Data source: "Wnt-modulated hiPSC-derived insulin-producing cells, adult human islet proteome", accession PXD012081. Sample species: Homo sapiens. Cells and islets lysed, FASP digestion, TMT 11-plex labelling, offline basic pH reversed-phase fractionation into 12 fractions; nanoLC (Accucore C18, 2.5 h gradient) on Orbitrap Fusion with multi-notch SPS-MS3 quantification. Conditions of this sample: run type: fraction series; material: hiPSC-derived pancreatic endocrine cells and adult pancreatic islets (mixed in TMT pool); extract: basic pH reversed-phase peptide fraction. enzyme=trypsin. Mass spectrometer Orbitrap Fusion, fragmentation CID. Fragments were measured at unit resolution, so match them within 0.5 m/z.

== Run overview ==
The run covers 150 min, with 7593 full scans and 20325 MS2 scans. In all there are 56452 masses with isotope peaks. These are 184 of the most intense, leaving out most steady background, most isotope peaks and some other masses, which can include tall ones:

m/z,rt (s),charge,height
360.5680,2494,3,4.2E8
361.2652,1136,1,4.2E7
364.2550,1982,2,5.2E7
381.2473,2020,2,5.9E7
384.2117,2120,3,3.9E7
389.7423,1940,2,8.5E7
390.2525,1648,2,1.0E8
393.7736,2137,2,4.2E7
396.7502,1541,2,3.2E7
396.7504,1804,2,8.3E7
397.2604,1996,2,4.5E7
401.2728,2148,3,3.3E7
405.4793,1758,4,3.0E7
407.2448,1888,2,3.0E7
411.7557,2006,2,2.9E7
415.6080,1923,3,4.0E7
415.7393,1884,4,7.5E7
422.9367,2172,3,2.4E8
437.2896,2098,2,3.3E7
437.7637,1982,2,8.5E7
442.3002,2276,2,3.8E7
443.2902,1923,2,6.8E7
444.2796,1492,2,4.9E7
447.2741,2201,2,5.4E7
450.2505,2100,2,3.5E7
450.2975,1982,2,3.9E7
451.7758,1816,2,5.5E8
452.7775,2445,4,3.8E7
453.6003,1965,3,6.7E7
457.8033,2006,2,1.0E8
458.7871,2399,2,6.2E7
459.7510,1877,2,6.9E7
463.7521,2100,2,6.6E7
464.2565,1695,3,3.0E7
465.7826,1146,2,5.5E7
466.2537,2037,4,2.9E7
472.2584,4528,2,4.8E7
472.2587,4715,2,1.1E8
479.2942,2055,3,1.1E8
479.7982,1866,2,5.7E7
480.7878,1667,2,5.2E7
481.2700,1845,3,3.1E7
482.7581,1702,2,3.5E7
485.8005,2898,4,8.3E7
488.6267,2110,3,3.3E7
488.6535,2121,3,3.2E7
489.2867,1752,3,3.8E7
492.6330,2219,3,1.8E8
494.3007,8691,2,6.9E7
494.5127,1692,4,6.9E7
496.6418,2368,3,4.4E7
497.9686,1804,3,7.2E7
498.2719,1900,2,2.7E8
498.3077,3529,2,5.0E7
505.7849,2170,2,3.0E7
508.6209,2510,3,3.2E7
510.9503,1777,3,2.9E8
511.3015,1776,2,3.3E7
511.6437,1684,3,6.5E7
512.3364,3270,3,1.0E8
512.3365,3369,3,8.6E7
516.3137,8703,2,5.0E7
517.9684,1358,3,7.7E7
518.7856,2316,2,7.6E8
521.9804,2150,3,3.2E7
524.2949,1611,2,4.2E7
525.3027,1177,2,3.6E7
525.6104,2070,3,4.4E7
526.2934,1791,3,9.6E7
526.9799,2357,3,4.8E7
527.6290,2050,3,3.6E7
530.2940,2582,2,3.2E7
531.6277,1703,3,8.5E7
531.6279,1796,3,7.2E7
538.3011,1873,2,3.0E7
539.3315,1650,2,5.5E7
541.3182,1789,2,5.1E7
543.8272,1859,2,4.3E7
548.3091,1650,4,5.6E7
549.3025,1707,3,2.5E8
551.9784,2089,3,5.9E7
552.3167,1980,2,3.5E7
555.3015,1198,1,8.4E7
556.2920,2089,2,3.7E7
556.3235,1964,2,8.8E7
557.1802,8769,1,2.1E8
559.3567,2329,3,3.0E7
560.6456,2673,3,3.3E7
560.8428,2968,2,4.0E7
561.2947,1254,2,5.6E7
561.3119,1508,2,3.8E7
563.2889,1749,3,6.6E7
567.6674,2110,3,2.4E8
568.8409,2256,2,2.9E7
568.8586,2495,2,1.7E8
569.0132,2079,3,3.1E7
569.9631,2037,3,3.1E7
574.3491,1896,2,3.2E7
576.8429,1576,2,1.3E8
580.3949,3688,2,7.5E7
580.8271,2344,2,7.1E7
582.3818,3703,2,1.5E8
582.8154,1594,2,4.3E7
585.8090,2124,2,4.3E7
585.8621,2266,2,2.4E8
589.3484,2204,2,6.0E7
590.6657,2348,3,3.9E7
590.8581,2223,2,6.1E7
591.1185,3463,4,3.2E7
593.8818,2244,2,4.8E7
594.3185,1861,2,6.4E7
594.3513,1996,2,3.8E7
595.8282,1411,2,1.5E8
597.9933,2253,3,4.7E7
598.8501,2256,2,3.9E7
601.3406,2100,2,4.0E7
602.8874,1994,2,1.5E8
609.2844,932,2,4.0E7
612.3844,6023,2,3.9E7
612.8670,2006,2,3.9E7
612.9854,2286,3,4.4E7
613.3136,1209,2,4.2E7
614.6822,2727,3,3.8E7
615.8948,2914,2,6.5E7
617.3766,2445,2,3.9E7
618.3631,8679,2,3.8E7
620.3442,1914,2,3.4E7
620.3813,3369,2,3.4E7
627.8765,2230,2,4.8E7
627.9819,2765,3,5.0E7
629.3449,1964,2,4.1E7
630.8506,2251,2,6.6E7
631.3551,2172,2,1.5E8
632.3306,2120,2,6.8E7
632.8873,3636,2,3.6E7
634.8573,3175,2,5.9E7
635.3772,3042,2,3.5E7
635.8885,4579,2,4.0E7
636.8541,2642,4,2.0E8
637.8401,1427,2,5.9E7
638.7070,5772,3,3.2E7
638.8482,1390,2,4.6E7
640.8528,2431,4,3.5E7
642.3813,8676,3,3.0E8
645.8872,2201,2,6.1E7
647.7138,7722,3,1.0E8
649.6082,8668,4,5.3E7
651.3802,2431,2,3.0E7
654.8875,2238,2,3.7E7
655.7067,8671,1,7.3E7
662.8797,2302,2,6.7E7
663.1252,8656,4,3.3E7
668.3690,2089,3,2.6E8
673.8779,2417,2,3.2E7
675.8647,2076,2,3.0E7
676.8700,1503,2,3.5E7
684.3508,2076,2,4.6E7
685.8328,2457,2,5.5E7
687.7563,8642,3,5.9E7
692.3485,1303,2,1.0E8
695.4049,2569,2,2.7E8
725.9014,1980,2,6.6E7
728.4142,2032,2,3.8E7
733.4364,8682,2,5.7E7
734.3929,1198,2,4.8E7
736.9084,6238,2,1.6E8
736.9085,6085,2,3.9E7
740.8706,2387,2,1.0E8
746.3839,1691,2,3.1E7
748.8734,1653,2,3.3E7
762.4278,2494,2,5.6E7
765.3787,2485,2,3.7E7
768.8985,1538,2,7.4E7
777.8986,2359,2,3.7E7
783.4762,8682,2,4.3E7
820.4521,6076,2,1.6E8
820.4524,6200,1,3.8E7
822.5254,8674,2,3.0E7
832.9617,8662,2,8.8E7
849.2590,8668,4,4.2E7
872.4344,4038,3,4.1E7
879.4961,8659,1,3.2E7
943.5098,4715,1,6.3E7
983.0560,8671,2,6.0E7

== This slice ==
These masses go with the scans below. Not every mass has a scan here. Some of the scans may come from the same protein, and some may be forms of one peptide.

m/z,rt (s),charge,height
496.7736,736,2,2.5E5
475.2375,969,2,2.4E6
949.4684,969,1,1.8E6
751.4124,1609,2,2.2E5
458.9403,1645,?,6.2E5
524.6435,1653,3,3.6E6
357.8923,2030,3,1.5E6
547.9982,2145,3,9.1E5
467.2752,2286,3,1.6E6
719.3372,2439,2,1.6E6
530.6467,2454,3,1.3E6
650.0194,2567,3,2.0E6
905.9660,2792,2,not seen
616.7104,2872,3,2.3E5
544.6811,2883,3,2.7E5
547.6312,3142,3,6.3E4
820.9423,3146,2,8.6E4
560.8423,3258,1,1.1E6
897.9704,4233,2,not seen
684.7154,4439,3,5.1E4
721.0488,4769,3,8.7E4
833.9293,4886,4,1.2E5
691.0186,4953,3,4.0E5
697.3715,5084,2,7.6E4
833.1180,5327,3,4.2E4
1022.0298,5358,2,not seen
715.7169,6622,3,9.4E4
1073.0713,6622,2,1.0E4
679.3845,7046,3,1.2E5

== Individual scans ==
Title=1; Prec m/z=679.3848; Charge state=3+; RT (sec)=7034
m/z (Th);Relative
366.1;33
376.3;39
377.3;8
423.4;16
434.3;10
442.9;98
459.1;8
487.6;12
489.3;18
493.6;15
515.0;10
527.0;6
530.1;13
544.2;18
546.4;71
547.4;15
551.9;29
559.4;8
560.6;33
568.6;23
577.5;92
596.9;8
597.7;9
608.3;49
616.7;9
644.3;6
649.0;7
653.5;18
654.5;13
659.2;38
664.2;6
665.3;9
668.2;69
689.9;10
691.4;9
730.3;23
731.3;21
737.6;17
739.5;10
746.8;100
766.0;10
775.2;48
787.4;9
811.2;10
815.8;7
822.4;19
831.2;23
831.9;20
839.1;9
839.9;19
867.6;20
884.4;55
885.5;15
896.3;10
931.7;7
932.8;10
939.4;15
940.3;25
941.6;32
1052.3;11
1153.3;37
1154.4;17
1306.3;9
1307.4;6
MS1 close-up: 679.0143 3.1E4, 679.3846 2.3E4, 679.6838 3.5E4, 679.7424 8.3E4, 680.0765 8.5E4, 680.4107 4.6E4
Peak annotations: y_6 (691.4), y_7 +M (822.4), b_3²⁺ +(tmt)-EK(tmt)E (423.4), b_4²⁺ +A (459.1), b_7²⁺ +GLQ (608.3), b_9²⁺ +MF (746.8), b_10²⁺ +G (775.2), b_12²⁺ +QL (896.3), b_13²⁺ +A (931.7), b_8-H2O²⁺ (664.2), b_5²⁺ or y_4 (487.6), y_5 or b_6²⁺ (544.2), y_13²⁺ or b_11²⁺ (839.9)
Ranked matches:
#1 (tmt)-EK(tmt)EAGLQMFGQLAR - firm
From: Ubiquitin conjugation factor E4 A (UBE4A, Q14139)

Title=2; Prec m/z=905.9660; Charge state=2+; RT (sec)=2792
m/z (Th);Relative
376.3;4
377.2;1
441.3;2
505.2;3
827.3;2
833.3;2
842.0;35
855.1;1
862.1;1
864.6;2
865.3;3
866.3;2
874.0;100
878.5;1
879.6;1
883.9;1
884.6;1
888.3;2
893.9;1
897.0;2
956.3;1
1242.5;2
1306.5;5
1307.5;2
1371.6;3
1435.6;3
Peak annotations: y_1 +K(tmt) (376.3), y_10 (1306.5), b_2 +(tmt)-M(ox)Q (505.2), b_11 (1435.6), y_10 13C (1307.5)
Ranked matches:
#1 (tmt)-M(ox)QPGPVFGNM(ox)DK(tmt) - good
From: VIP36-like protein (LMAN2L, Q9H0V9)

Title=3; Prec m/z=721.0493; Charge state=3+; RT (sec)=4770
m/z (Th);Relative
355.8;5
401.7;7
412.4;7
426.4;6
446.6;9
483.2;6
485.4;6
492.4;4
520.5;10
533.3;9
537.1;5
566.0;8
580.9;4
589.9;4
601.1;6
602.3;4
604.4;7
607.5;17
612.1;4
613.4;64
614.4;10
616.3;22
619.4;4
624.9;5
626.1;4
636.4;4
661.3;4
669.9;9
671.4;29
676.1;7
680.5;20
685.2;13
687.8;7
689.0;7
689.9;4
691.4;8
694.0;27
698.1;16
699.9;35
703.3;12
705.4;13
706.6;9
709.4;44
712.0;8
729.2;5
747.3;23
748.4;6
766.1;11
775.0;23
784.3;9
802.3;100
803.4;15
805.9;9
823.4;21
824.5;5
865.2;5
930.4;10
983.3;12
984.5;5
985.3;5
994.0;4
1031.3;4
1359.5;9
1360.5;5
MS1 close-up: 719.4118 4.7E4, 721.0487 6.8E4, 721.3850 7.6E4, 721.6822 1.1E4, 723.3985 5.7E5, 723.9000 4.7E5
Peak annotations: y_5 (533.3), y_6 +A (604.4), y_7 +T (705.4), y_8 +P (802.3), y_8²⁺ (401.7), y_9 +Q (930.4), y_11²⁺ +M(ox)T (589.9), y_12²⁺ +C(cam) (669.9), y_14²⁺ +PL (775.0), b_3 +(tmt)-LAA (485.4), b_4 +Q (613.4), b_6 +PL (823.4), b_7 +C(cam) (983.3), b_9²⁺ +M(ox)T (616.3), b_10 +Q (1359.5), b_10²⁺ (680.5), b_17²⁺ (994.0), y_8-H2O (784.3), b_9-H2O²⁺ (607.5), b_10-H2O²⁺ (671.4), b_13-H2O²⁺ (805.9), b_4 13C (614.4), y_8 13C (803.4), b_6 13C (824.5), b_7 13C (984.5), b_10 13C (1360.5)
Ranked matches:
#1 (tmt)-LAAQPLC(cam)M(ox)TQPTASGTLR - firm
From: Rhotekin (RTKN, Q9BST9)

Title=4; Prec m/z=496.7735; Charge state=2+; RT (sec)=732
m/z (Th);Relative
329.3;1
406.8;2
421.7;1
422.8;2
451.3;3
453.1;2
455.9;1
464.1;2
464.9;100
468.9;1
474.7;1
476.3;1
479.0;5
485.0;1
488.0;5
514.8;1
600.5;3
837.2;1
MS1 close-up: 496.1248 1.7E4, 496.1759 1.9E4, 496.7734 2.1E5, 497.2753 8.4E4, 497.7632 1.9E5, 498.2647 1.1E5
Peak annotations: b_4 (600.5), precursor-H2O²⁺ (488.0)
Ranked matches:
#1 (tmt)-AVAEM(ox)AR - tentative
From: Golgin subfamily A member 2 (GOLGA2, Q08379), if the peptide is right

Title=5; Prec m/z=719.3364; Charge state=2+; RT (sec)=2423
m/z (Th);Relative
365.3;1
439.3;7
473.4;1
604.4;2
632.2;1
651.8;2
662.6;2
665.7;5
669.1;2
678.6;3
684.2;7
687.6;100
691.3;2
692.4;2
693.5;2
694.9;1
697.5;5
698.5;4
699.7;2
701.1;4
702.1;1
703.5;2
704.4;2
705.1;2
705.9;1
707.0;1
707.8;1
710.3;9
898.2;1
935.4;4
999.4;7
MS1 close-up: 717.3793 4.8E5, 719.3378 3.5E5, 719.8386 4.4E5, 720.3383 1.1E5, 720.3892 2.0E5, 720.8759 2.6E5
Peak annotations: y_3 +TYR (439.3), b_6 (999.4), precursor-H2O²⁺ (710.3)
Ranked matches:
#1 (tmt)-YM(ox)WGTDTYR - good
From: Ubiquitin conjugation factor E4 A (UBE4A, Q14139)

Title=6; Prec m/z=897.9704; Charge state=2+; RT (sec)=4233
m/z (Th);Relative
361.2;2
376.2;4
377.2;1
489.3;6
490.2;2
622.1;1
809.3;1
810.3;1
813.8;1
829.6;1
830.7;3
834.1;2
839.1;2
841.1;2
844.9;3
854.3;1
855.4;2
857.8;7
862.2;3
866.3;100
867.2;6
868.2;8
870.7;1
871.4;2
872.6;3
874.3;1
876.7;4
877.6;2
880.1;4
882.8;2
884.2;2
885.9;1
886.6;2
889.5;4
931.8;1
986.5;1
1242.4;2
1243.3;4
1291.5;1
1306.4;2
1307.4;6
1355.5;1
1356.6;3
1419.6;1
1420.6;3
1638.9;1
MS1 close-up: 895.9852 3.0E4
Relative to scan 2, this peptide measures about 15.99 Da lighter. Shared peaks include that scan's y_1 and y_10. Shifted by that mass: scan 2's b_2 to 489.3, b_11 to 1419.6.
Peak annotations: y_1 +K(tmt) (376.2), y_10 (1306.4), b_2 +(tmt)-MQ (489.3), b_7 (986.5), b_11 (1419.6), y_1 13C (377.2), b_2 13C (490.2)
Ranked matches:
#1 (tmt)-MQPGPVFGNM(ox)DK(tmt) - good
From: VIP36-like protein (LMAN2L, Q9H0V9)

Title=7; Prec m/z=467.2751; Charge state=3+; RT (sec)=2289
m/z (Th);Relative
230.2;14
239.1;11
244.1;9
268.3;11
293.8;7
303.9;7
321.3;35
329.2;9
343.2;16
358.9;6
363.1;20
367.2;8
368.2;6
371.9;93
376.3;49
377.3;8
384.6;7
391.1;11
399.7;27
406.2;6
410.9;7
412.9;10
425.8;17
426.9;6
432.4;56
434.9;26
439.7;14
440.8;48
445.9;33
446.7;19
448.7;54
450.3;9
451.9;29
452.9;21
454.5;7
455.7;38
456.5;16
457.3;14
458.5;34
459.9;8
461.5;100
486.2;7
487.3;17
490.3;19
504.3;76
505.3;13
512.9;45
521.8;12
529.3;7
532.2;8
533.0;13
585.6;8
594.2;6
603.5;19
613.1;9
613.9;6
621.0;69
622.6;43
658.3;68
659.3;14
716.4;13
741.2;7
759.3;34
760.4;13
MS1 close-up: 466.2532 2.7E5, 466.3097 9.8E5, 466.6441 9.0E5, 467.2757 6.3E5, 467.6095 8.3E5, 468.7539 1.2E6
Peak annotations: y_1 +K(tmt) (376.3), y_2 +Q (504.3), y_3²⁺ +H (321.3), y_4²⁺ +T (371.9), b_2 +(tmt)-WL (529.3), b_3 +E (658.3), b_4 +T (759.3), b_5²⁺ +H (448.7), b_6²⁺ +Q (512.9), y_2-H2O (486.2), y_2-NH3 (487.3), precursor-H2O³⁺ (461.5), y_1 13C (377.3), y_2 13C (505.3), b_3 13C (659.3), b_4 13C (760.4)
Ranked matches:
#1 (tmt)-WLETHQK(tmt) - good
From: WD repeat, SAM and U-box domain-containing protein 1 (WDSUB1, Q8N9V3)

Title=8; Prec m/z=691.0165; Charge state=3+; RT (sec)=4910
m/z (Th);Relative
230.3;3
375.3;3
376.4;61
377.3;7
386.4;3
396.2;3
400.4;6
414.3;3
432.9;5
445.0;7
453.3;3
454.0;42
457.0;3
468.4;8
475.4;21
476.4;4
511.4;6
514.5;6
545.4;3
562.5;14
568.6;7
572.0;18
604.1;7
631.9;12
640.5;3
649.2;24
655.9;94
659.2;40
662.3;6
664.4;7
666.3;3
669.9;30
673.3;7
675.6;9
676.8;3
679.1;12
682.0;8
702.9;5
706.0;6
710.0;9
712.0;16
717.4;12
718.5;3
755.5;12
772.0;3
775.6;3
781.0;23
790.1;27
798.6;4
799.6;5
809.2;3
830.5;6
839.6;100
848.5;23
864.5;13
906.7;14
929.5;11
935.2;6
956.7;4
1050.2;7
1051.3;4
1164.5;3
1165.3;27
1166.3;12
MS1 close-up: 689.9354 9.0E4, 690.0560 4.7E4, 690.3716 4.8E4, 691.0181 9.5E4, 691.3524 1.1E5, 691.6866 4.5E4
Peak annotations: y_1 +K(tmt) (376.4), y_2 +V (475.4), y_3 +S (562.5), y_4 +S (649.2), y_6 +PC(cam) (906.7), y_6²⁺ (454.0), y_7²⁺ +D (511.4), b_2 +(tmt)-IA (414.3), b_5 +SSE (717.4), b_6 +F (864.5), b_7²⁺ +A (468.4), b_10²⁺ +DDP (631.9), b_11²⁺ +C(cam) (712.0), b_12²⁺ +S (755.5), b_14²⁺ +SV (848.5), y_3-NH3 (545.4), b_13-H2O²⁺ (790.1), b_14-H2O²⁺ (839.6), a_2 (386.4), y_1 13C (377.3), y_2 13C (476.4), b_5 13C (718.5)
Ranked matches:
#1 (tmt)-IASSEFADDPC(cam)SSVK(tmt) - firm
From: Catenin alpha-2 (CTNNA2, P26232)

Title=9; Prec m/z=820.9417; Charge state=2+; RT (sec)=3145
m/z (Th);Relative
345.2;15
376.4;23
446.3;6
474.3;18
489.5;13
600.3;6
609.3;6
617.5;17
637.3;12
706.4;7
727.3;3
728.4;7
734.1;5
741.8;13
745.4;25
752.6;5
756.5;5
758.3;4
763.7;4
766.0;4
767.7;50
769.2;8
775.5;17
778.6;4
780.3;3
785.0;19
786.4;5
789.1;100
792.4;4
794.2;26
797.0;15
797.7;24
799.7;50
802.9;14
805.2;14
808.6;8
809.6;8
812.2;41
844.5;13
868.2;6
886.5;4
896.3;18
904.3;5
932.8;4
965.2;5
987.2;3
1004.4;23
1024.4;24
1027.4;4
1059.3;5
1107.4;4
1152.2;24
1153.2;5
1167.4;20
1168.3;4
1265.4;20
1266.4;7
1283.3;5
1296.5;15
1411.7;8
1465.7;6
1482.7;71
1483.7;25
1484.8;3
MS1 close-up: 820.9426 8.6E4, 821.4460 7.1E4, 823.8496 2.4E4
Peak annotations: y_1 +K(tmt) (376.4), y_2 +L (489.5), y_3 +Q (617.5), y_4 +Q (745.4), y_5 +V (844.5), y_6 +C(cam) (1004.4), y_7 +Y (1167.4), y_8 +E (1296.5), b_1 +(tmt)-D (345.2), b_2 +E (474.3), b_3 +Y (637.3), b_4 +C(cam) (797.0), b_5 +V (896.3), b_6 +Q (1024.4), b_7 +Q (1152.2), b_8 +L (1265.4), y_3-NH3 (600.3), y_4-H2O (727.3), y_4-NH3 (728.4), a_2 (446.3), a_3 (609.3), a_4 (769.2), precursor-H2O²⁺ (812.2), b_7 13C (1153.2), y_7 13C (1168.3), b_8 13C (1266.4)
Ranked matches:
#1 (tmt)-DEYC(cam)VQQLK(tmt) - firm
From: Heat shock protein HSP 90-alpha (HSP90AA1, P07900) (or a close relative)

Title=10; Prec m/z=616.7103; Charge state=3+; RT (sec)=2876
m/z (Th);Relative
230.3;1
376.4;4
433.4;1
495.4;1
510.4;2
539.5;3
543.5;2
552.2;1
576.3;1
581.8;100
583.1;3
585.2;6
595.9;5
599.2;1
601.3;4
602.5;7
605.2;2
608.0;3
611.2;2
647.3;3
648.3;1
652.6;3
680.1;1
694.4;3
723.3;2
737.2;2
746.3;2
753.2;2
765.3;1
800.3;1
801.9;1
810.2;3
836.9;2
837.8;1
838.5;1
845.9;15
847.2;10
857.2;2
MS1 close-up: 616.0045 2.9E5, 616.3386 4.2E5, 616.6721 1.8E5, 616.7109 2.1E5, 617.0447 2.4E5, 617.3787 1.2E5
Peak annotations: y_1 +K(tmt) (376.4), y_7²⁺ (601.3), b_4 (647.3), b_10²⁺ (737.2), b_4 13C (648.3)
Ranked matches:
#1 (tmt)-NTSDVINAAK(tmt)K(tmt) - good
From: Catenin alpha-2 (CTNNA2, P26232)

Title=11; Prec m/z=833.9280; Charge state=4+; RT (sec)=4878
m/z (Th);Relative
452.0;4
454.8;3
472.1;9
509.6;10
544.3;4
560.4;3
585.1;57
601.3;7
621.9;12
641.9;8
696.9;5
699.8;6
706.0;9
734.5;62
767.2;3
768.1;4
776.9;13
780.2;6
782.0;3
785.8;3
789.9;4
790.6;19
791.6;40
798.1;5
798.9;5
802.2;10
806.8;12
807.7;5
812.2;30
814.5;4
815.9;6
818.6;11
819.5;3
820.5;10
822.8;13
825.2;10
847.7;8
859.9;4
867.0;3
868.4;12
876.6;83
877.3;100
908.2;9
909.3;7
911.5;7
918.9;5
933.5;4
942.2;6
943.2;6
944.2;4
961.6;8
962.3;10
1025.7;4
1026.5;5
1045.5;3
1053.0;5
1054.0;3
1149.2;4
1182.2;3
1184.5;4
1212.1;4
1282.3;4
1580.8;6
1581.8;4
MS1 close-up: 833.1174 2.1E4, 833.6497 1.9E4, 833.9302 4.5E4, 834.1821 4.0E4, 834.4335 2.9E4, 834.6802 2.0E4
Peak annotations: y_12²⁺ (699.8), y_15²⁺ +GPS (820.5), y_16²⁺ +P(ox) (877.3), y_16³⁺ (585.1), y_17²⁺ +L (933.5), y_18²⁺ +G (962.3), y_22²⁺ (1184.5), y_23³⁺ +P (822.8), b_3 +(tmt)-GEQ (544.3), b_4 +G (601.3), b_7 +PP(ox)G (868.4), b_12²⁺ (706.0), b_13²⁺ +G (734.5), b_14 +L (1580.8), b_15²⁺ +P(ox) (847.7), y_5-NH3 (814.5), b_16-H2O²⁺ (867.0), b_14 13C (1581.8)
Ranked matches:
#1 (tmt)-GEQGPP(ox)GPP(ox)GFQGLP(ox)GPSGPAGEVGK(tmt)P(ox)GER - speculative
#2 (tmt)-GEQGPP(ox)GPP(ox)GFQGLP(ox)GPSGP(ox)AGEVGK(tmt)PGER - speculative
The site of the modification is ambiguous.
From: Collagen alpha-2(I) chain (COL1A2, P08123), if the peptide is right

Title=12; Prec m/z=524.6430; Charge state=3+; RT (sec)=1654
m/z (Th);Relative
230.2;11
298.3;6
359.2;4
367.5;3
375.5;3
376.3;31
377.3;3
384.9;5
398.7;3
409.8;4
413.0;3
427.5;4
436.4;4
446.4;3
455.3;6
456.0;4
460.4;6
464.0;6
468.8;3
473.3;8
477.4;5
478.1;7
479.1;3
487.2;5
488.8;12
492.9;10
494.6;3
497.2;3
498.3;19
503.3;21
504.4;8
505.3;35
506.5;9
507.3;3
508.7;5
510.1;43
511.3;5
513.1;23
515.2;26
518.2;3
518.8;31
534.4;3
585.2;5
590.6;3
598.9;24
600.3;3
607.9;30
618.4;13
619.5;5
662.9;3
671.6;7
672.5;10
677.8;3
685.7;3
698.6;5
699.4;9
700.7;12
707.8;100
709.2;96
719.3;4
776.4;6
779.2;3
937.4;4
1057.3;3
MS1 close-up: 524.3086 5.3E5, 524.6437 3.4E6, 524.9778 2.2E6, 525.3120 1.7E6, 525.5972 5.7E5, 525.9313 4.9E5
Peak annotations: y_1 +K(tmt) (376.3), y_2 +E (505.3), y_3 +L (618.4), y_4 +T (719.3), y_5 +G (776.4), b_2 +(tmt)-ER (515.2), b_4 +PP (709.2), b_5²⁺ +S (398.7), b_8²⁺ +GTL (534.4), b_9²⁺ +E (598.9), b_2-NH3 (498.3), precursor-H2O³⁺ (518.8), y_1 13C (377.3), y_3 13C (619.5)
Ranked matches:
#1 (tmt)-ERPPSGTLEK(tmt) - firm
From: Glypican-1 (GPC1, P35052)

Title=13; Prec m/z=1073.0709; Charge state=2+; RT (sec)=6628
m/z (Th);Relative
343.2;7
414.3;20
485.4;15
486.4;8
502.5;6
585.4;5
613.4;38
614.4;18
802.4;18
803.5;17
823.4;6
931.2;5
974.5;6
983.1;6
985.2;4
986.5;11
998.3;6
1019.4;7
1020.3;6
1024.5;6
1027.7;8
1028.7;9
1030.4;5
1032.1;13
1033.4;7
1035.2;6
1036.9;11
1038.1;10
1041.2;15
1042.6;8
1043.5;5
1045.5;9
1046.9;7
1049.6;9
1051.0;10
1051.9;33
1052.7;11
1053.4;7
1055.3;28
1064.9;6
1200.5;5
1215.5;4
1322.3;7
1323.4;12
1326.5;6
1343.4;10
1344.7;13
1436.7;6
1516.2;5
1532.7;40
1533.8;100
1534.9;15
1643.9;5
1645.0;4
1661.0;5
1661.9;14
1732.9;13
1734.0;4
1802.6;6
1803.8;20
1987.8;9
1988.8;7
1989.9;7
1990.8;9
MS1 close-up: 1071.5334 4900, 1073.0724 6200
Against scan 3, this peptide measures about 16.00 Da lighter. Recurring here: scan 3's b_3, b_4, b_6 and y_8.
Peak annotations: y_8 (802.4), y_14 (1532.7), b_1 +(tmt)-L (343.2), b_2 +A (414.3), b_3 +A (485.4), b_4 +Q (613.4), b_6 +PL (823.4), b_9 +C(cam)MT (1215.5), y_15-NH3 (1643.9), b_10-NH3 (1326.5), a_4 (585.4), b_4 13C (614.4), y_15-NH3 13C (1645.0)
Ranked matches:
#1 (tmt)-LAAQPLC(cam)MTQPTASGTLR - good
From: Rhotekin (RTKN, Q9BST9)

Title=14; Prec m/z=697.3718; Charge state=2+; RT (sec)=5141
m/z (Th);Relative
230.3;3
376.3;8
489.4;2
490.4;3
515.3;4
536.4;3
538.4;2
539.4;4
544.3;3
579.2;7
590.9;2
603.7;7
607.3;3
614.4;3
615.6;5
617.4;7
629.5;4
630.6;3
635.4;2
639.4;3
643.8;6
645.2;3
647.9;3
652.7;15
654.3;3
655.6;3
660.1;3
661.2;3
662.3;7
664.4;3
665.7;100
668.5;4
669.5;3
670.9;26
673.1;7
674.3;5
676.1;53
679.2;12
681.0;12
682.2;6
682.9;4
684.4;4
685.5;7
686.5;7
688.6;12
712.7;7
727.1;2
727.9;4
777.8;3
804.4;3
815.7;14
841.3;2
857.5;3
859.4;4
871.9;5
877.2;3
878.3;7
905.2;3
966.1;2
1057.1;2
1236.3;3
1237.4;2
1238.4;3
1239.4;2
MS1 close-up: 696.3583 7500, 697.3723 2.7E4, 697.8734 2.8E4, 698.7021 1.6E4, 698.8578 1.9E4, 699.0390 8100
Peak annotations: y_5 (579.2), b_2 +(tmt)-LF (490.4), b_3 +L (603.7), b_5 +PD (815.7), precursor-H2O²⁺ (688.6)
Ranked matches:
#1 (tmt)-LFLPDGM(ox)EAR - tentative
From: Sarcolemmal membrane-associated protein (SLMAP, Q14BN4), if the peptide is right

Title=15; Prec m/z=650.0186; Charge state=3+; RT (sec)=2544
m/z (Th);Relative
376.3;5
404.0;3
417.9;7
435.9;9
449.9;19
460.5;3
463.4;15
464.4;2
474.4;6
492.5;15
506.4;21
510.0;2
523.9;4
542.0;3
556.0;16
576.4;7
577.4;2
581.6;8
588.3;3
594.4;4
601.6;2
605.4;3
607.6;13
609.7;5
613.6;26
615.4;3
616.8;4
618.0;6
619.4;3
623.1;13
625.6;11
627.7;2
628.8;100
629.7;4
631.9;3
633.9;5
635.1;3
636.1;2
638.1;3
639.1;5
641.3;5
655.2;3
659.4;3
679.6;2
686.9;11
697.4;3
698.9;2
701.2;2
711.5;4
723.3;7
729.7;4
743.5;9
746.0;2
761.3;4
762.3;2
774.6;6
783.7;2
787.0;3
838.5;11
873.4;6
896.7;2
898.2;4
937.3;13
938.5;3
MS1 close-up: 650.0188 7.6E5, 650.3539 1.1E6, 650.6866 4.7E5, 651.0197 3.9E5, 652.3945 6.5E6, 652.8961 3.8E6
Peak annotations: y_1 +K(tmt) (376.3), y_2 +S (463.4), y_3 +L (576.4), y_5 +DM(ox) (838.5), y_6 +V (937.3), b_4 (761.3), b_5²⁺ +H (449.9), b_6²⁺ +I (506.4), b_7²⁺ +V (556.0), b_8²⁺ +D (613.6), b_9²⁺ +M(ox) (686.9), b_10²⁺ or b_4-H2O (743.5), y_2 13C (464.4), y_3 13C (577.4), b_4 13C (762.3)
Ranked matches:
#1 (tmt)-QQQM(ox)HIVDM(ox)LSK(tmt) - firm
From: Afadin (AFDN, P55196)

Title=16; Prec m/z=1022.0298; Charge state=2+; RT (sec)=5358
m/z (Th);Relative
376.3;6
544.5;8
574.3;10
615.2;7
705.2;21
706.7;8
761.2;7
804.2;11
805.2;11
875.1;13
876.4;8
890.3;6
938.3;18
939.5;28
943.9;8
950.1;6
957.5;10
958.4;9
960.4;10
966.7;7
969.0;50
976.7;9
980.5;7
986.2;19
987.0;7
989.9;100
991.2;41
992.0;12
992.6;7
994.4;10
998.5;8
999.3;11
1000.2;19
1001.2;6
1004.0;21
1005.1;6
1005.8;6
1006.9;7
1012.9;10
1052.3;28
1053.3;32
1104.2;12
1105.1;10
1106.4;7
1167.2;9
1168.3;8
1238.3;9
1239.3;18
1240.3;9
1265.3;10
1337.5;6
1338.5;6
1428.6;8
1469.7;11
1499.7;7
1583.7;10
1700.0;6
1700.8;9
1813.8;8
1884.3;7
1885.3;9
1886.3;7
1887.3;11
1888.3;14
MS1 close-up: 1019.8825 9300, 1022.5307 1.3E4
Peak annotations: y_1 +K(tmt) (376.3), y_6 (938.3), y_7 +N (1052.3), y_8 +D (1167.2), y_9 +A (1238.3), y_10 +V (1337.5), b_3 +(tmt)-LC(cam)A (574.3), b_4 +M (705.2), b_5 +V (804.2), b_6 +A (875.1), b_8 +DN (1104.2), y_12-H2O²⁺ (761.2), b_8 13C (1105.1), y_8 13C (1168.3), y_10 13C (1338.5)
Ranked matches:
#1 (tmt)-LC(cam)AMVADNPSYNTK(tmt) picked at isotope +1 - fair
From: DNA ligase 3 (LIG3, P49916), if the peptide is right

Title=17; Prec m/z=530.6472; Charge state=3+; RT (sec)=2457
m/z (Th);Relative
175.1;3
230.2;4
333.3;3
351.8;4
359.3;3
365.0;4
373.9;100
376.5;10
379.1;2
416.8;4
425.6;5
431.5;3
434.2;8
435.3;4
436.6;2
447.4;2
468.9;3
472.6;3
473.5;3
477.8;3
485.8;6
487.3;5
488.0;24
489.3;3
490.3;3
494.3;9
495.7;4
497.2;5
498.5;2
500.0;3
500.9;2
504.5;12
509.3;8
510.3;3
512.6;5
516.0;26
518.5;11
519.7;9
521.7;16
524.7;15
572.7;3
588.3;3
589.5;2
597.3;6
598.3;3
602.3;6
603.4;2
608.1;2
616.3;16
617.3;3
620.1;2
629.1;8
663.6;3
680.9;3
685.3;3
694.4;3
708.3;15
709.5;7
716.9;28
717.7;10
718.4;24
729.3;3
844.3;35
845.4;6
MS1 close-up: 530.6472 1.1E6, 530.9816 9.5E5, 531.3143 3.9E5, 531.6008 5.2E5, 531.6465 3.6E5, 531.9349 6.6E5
Peak annotations: y_1 +R (175.1), y_4²⁺ +TLK(tmt) (373.9), y_5²⁺ +D (431.5), y_6²⁺ +L (488.0), b_1 +(tmt)-E (359.3), b_2 +Q (487.3), b_3 +E (616.3), b_4 +L (729.3), b_5 +D (844.3), b_8²⁺ +TLK(tmt) (708.3), a_3 (588.3), precursor-H2O³⁺ (524.7), b_3 13C (617.3), b_5 13C (845.4)
Ranked matches:
#1 (tmt)-EQELDTLK(tmt)R - good
From: DNA topoisomerase 2-alpha (TOP2A, P11388)

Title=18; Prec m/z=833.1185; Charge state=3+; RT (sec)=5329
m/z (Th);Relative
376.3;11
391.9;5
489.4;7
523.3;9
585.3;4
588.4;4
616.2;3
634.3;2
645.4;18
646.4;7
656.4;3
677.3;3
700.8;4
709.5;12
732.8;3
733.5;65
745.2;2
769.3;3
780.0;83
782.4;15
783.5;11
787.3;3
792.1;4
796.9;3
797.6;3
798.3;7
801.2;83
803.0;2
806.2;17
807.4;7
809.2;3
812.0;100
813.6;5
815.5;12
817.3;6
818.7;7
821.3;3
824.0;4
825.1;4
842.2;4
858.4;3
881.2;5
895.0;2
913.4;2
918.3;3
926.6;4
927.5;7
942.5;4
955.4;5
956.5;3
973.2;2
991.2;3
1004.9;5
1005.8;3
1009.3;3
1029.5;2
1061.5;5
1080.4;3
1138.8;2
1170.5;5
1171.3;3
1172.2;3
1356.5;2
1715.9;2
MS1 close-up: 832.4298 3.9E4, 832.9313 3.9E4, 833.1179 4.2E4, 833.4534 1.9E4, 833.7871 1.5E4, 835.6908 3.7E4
Peak annotations: y_1 +K(tmt) (376.3), y_2 +L (489.4), y_3 +V (588.4), y_4 +G (645.4), y_5 +H (782.4), b_3 +(tmt)-VQQ (585.3), b_4 +A (656.4), b_9²⁺ (616.2), b_10²⁺ +W (709.5), b_13 +AQV (1715.9), b_13²⁺ (858.4), b_15²⁺ +HG (955.4), b_16²⁺ +V (1004.9), b_17²⁺ +L (1061.5), y_4 13C (646.4)
Ranked matches:
#1 (tmt)-VQQAGEM(ox)QNWAQVHGVLK(tmt) - good
From: Rhotekin (RTKN, Q9BST9)

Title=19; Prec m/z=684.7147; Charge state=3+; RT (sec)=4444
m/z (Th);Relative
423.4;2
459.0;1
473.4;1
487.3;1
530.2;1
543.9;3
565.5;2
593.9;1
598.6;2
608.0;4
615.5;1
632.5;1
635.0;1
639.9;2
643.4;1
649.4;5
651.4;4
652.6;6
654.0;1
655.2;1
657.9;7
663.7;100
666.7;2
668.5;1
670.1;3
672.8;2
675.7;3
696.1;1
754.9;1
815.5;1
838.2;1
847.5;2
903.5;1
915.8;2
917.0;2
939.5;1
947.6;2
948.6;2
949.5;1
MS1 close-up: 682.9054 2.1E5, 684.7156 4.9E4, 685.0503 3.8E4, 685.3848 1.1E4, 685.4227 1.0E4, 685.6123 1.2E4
Peak annotations: b_6²⁺ (543.9), b_7²⁺ +Q (608.0)
Ranked matches:
#1 (tmt)-EK(tmt)EAGLQM(ox)FGQLAR - good
From: Ubiquitin conjugation factor E4 A (UBE4A, Q14139)

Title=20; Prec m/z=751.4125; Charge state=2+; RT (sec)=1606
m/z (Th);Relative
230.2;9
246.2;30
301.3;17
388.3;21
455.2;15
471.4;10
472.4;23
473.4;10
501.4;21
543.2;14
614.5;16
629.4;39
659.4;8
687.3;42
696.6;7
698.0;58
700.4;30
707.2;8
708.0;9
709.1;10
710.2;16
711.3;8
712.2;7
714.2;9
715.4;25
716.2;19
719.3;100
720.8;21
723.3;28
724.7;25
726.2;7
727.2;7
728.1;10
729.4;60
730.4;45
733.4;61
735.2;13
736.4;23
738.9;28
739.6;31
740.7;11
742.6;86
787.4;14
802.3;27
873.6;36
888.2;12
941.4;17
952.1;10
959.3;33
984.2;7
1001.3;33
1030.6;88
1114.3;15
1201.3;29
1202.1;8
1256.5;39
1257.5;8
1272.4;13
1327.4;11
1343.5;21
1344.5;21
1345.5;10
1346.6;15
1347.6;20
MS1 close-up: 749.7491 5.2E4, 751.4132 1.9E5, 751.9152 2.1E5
Peak annotations: y_2 +AR (246.2), y_4 +PE (472.4), y_5 +A (543.2), y_6 +A (614.5), y_7 +T (715.4), y_8 +S (802.3), y_9 +A (873.6), y_10 +Q (1001.3), b_1 +(tmt)-A (301.3), b_2 +S (388.3), b_4 +LQ (629.4), b_5 +A (700.4), b_6 +S (787.4), b_8 +TA (959.3), b_9 +A (1030.6), b_11 +PE (1256.5), y_4-NH3 (455.2), y_10-NH3 (984.2), b_8-H2O (941.4), b_3 or y_10²⁺ (501.4), precursor-H2O²⁺ (742.6), b_11 13C (1257.5)
Ranked matches:
#1 (tmt)-ASLQASTAAPEAR - firm
From: AMP deaminase 2 (AMPD2, Q01433)

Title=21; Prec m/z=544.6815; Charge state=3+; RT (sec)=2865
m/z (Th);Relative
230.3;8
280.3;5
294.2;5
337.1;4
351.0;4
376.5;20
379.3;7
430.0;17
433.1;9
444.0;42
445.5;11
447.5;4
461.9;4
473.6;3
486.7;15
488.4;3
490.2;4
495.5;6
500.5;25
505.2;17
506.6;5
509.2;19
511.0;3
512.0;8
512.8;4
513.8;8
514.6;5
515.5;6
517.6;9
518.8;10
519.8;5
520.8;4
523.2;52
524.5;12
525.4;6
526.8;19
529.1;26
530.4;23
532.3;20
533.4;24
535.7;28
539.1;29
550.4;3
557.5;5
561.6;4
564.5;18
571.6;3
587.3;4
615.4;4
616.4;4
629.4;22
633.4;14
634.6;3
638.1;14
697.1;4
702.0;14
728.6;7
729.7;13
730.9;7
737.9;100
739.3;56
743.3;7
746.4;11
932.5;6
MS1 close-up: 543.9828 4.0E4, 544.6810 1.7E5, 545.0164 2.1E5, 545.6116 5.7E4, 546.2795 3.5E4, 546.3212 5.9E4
Peak annotations: y_1 +K(tmt) (376.5), y_2 +E (505.2), y_3 +Q (633.4), y_4 +L (746.4), y_6 +GE (932.5), y_7²⁺ +L (523.2), b_1 +(tmt)-K(tmt) (587.3), b_4²⁺ +LGE (444.0), b_5²⁺ +L (500.5), b_6²⁺ +Q (564.5), y_3-H2O (615.4), a_3 (729.7)
Ranked matches:
#1 (tmt)-K(tmt)LGELQEK(tmt) - firm
From: Golgin subfamily A member 2 (GOLGA2, Q08379)

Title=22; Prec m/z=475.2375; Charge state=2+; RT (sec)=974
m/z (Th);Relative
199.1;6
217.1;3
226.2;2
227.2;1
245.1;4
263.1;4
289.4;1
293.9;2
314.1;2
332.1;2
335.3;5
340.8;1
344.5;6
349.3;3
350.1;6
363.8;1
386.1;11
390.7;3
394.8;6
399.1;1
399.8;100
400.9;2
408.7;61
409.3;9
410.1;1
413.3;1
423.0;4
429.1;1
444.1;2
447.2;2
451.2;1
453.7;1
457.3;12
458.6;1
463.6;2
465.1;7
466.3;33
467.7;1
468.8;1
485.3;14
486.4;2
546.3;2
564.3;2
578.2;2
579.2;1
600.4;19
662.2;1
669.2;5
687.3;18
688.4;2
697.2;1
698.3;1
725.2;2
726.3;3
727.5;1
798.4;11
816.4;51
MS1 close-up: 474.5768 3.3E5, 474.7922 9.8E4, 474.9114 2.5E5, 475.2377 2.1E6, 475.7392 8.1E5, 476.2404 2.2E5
Peak annotations: y_2 +ED (263.1), y_3 +S (350.1), y_4 +D (465.1), b_2 +(tmt)-GV (386.1), b_3 +V (485.3), b_4 +D (600.4), b_5 +S (687.3), b_6 +E (816.4), y_2-H2O (245.1), y_3-H2O (332.1), y_4-H2O (447.2), y_5-H2O (546.3), b_6-H2O (798.4), a_3 (457.3), precursor-H2O²⁺ (466.3), b_3 13C (486.4), b_5 13C (688.4)
Ranked matches:
#1 (tmt)-GVVDSED - firm
From: Heat shock protein HSP 90-alpha (HSP90AA1, P07900) (or a close relative)

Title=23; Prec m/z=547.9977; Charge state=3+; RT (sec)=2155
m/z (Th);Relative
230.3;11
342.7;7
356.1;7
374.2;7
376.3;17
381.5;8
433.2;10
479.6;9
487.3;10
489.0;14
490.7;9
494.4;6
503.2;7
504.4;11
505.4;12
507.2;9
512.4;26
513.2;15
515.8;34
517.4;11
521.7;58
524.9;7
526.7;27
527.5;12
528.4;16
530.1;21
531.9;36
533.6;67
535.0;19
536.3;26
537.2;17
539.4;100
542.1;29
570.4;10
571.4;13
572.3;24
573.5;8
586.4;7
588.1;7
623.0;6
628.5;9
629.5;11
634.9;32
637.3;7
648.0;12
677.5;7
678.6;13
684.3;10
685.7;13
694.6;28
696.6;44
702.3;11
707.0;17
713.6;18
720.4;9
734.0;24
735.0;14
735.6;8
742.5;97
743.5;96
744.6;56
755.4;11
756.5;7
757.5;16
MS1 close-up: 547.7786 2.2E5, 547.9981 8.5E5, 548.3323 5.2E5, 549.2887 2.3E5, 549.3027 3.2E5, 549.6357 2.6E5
Peak annotations: y_8²⁺ (586.4), y_9²⁺ +P (634.9), y_10²⁺ +S (678.6), b_2 +(tmt)-GS (374.2), b_4 +PV (570.4), b_5 +N (684.3), b_5²⁺ (342.7), b_6 +A (755.4), b_2-H2O (356.1)
Ranked matches:
#1 (tmt)-GSPVNALQNK(tmt)R - firm
From: THO complex subunit 2 (THOC2, Q8NI27)

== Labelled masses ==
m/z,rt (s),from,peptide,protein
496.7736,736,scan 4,(tmt)-AVAEM(ox)AR (uncertain),"GOLGA2, if the peptide is right"
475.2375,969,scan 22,(tmt)-GVVDSED,HSP90AA1 (or a close relative)
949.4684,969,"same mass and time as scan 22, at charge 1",(tmt)-GVVDSED,HSP90AA1 (or a close relative)
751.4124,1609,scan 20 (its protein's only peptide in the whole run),(tmt)-ASLQASTAAPEAR,AMPD2 (rests on one peptide)
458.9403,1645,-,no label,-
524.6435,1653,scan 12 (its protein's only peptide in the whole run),(tmt)-ERPPSGTLEK(tmt),GPC1 (rests on one peptide)
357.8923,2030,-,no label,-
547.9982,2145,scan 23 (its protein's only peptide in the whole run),(tmt)-GSPVNALQNK(tmt)R,THOC2 (rests on one peptide)
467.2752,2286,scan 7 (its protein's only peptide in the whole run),(tmt)-WLETHQK(tmt),WDSUB1 (rests on one peptide)
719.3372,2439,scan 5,(tmt)-YM(ox)WGTDTYR,UBE4A
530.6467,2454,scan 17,(tmt)-EQELDTLK(tmt)R,TOP2A
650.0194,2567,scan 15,(tmt)-QQQM(ox)HIVDM(ox)LSK(tmt),AFDN
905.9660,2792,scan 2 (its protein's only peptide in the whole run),(tmt)-M(ox)QPGPVFGNM(ox)DK(tmt),LMAN2L (rests on one peptide)
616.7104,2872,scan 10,(tmt)-NTSDVINAAK(tmt)K(tmt),CTNNA2
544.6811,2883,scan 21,(tmt)-K(tmt)LGELQEK(tmt),GOLGA2
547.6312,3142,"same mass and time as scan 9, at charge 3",(tmt)-DEYC(cam)VQQLK(tmt),HSP90AA1 (or a close relative)
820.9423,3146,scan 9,(tmt)-DEYC(cam)VQQLK(tmt),HSP90AA1 (or a close relative)
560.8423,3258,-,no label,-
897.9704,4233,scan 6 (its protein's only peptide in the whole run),(tmt)-MQPGPVFGNM(ox)DK(tmt),LMAN2L (rests on one peptide)
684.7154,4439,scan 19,(tmt)-EK(tmt)EAGLQM(ox)FGQLAR,UBE4A
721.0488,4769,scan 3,(tmt)-LAAQPLC(cam)M(ox)TQPTASGTLR,RTKN
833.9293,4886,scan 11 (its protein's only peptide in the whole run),(tmt)-GEQGPP(ox)GPP(ox)GFQGLP(ox)GPSGPAGEVGK(tmt)P(ox)GER (only a guess),"COL1A2, if the peptide is right (rests on one peptide)"
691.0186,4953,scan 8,(tmt)-IASSEFADDPC(cam)SSVK(tmt),CTNNA2
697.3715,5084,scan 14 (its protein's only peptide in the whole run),(tmt)-LFLPDGM(ox)EAR (only a guess),"SLMAP, if the peptide is right (rests on one peptide)"
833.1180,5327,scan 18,(tmt)-VQQAGEM(ox)QNWAQVHGVLK(tmt),RTKN
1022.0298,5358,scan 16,(tmt)-LC(cam)AMVADNPSYNTK(tmt) picked at isotope +1 (uncertain),"LIG3, if the peptide is right"
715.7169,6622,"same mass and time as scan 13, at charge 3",(tmt)-LAAQPLC(cam)MTQPTASGTLR,RTKN
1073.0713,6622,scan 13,(tmt)-LAAQPLC(cam)MTQPTASGTLR,RTKN
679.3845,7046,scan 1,(tmt)-EK(tmt)EAGLQMFGQLAR,UBE4A

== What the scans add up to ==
- Scans 1, 5 and 19: 2 peptides of Ubiquitin conjugation factor E4 A (UBE4A, Q14139). These scans cover residues 754-762 and 831-844 of its 1066 residues.
- Scans 3, 13 and 18: 2 peptides of Rhotekin (RTKN, Q9BST9). These scans cover residues 300-335 of its 563 residues.
- Scans 8 and 10: 2 peptides of Catenin alpha-2 (CTNNA2, P26232). These scans cover residues 105-119 and 737-747 of its 953 residues.
- Scans 9 and 22: 2 peptides of Heat shock protein HSP 90-alpha (HSP90AA1, P07900). These scans cover residues 387-393 and 526-534 of its 732 residues. Each could also come from a close relative.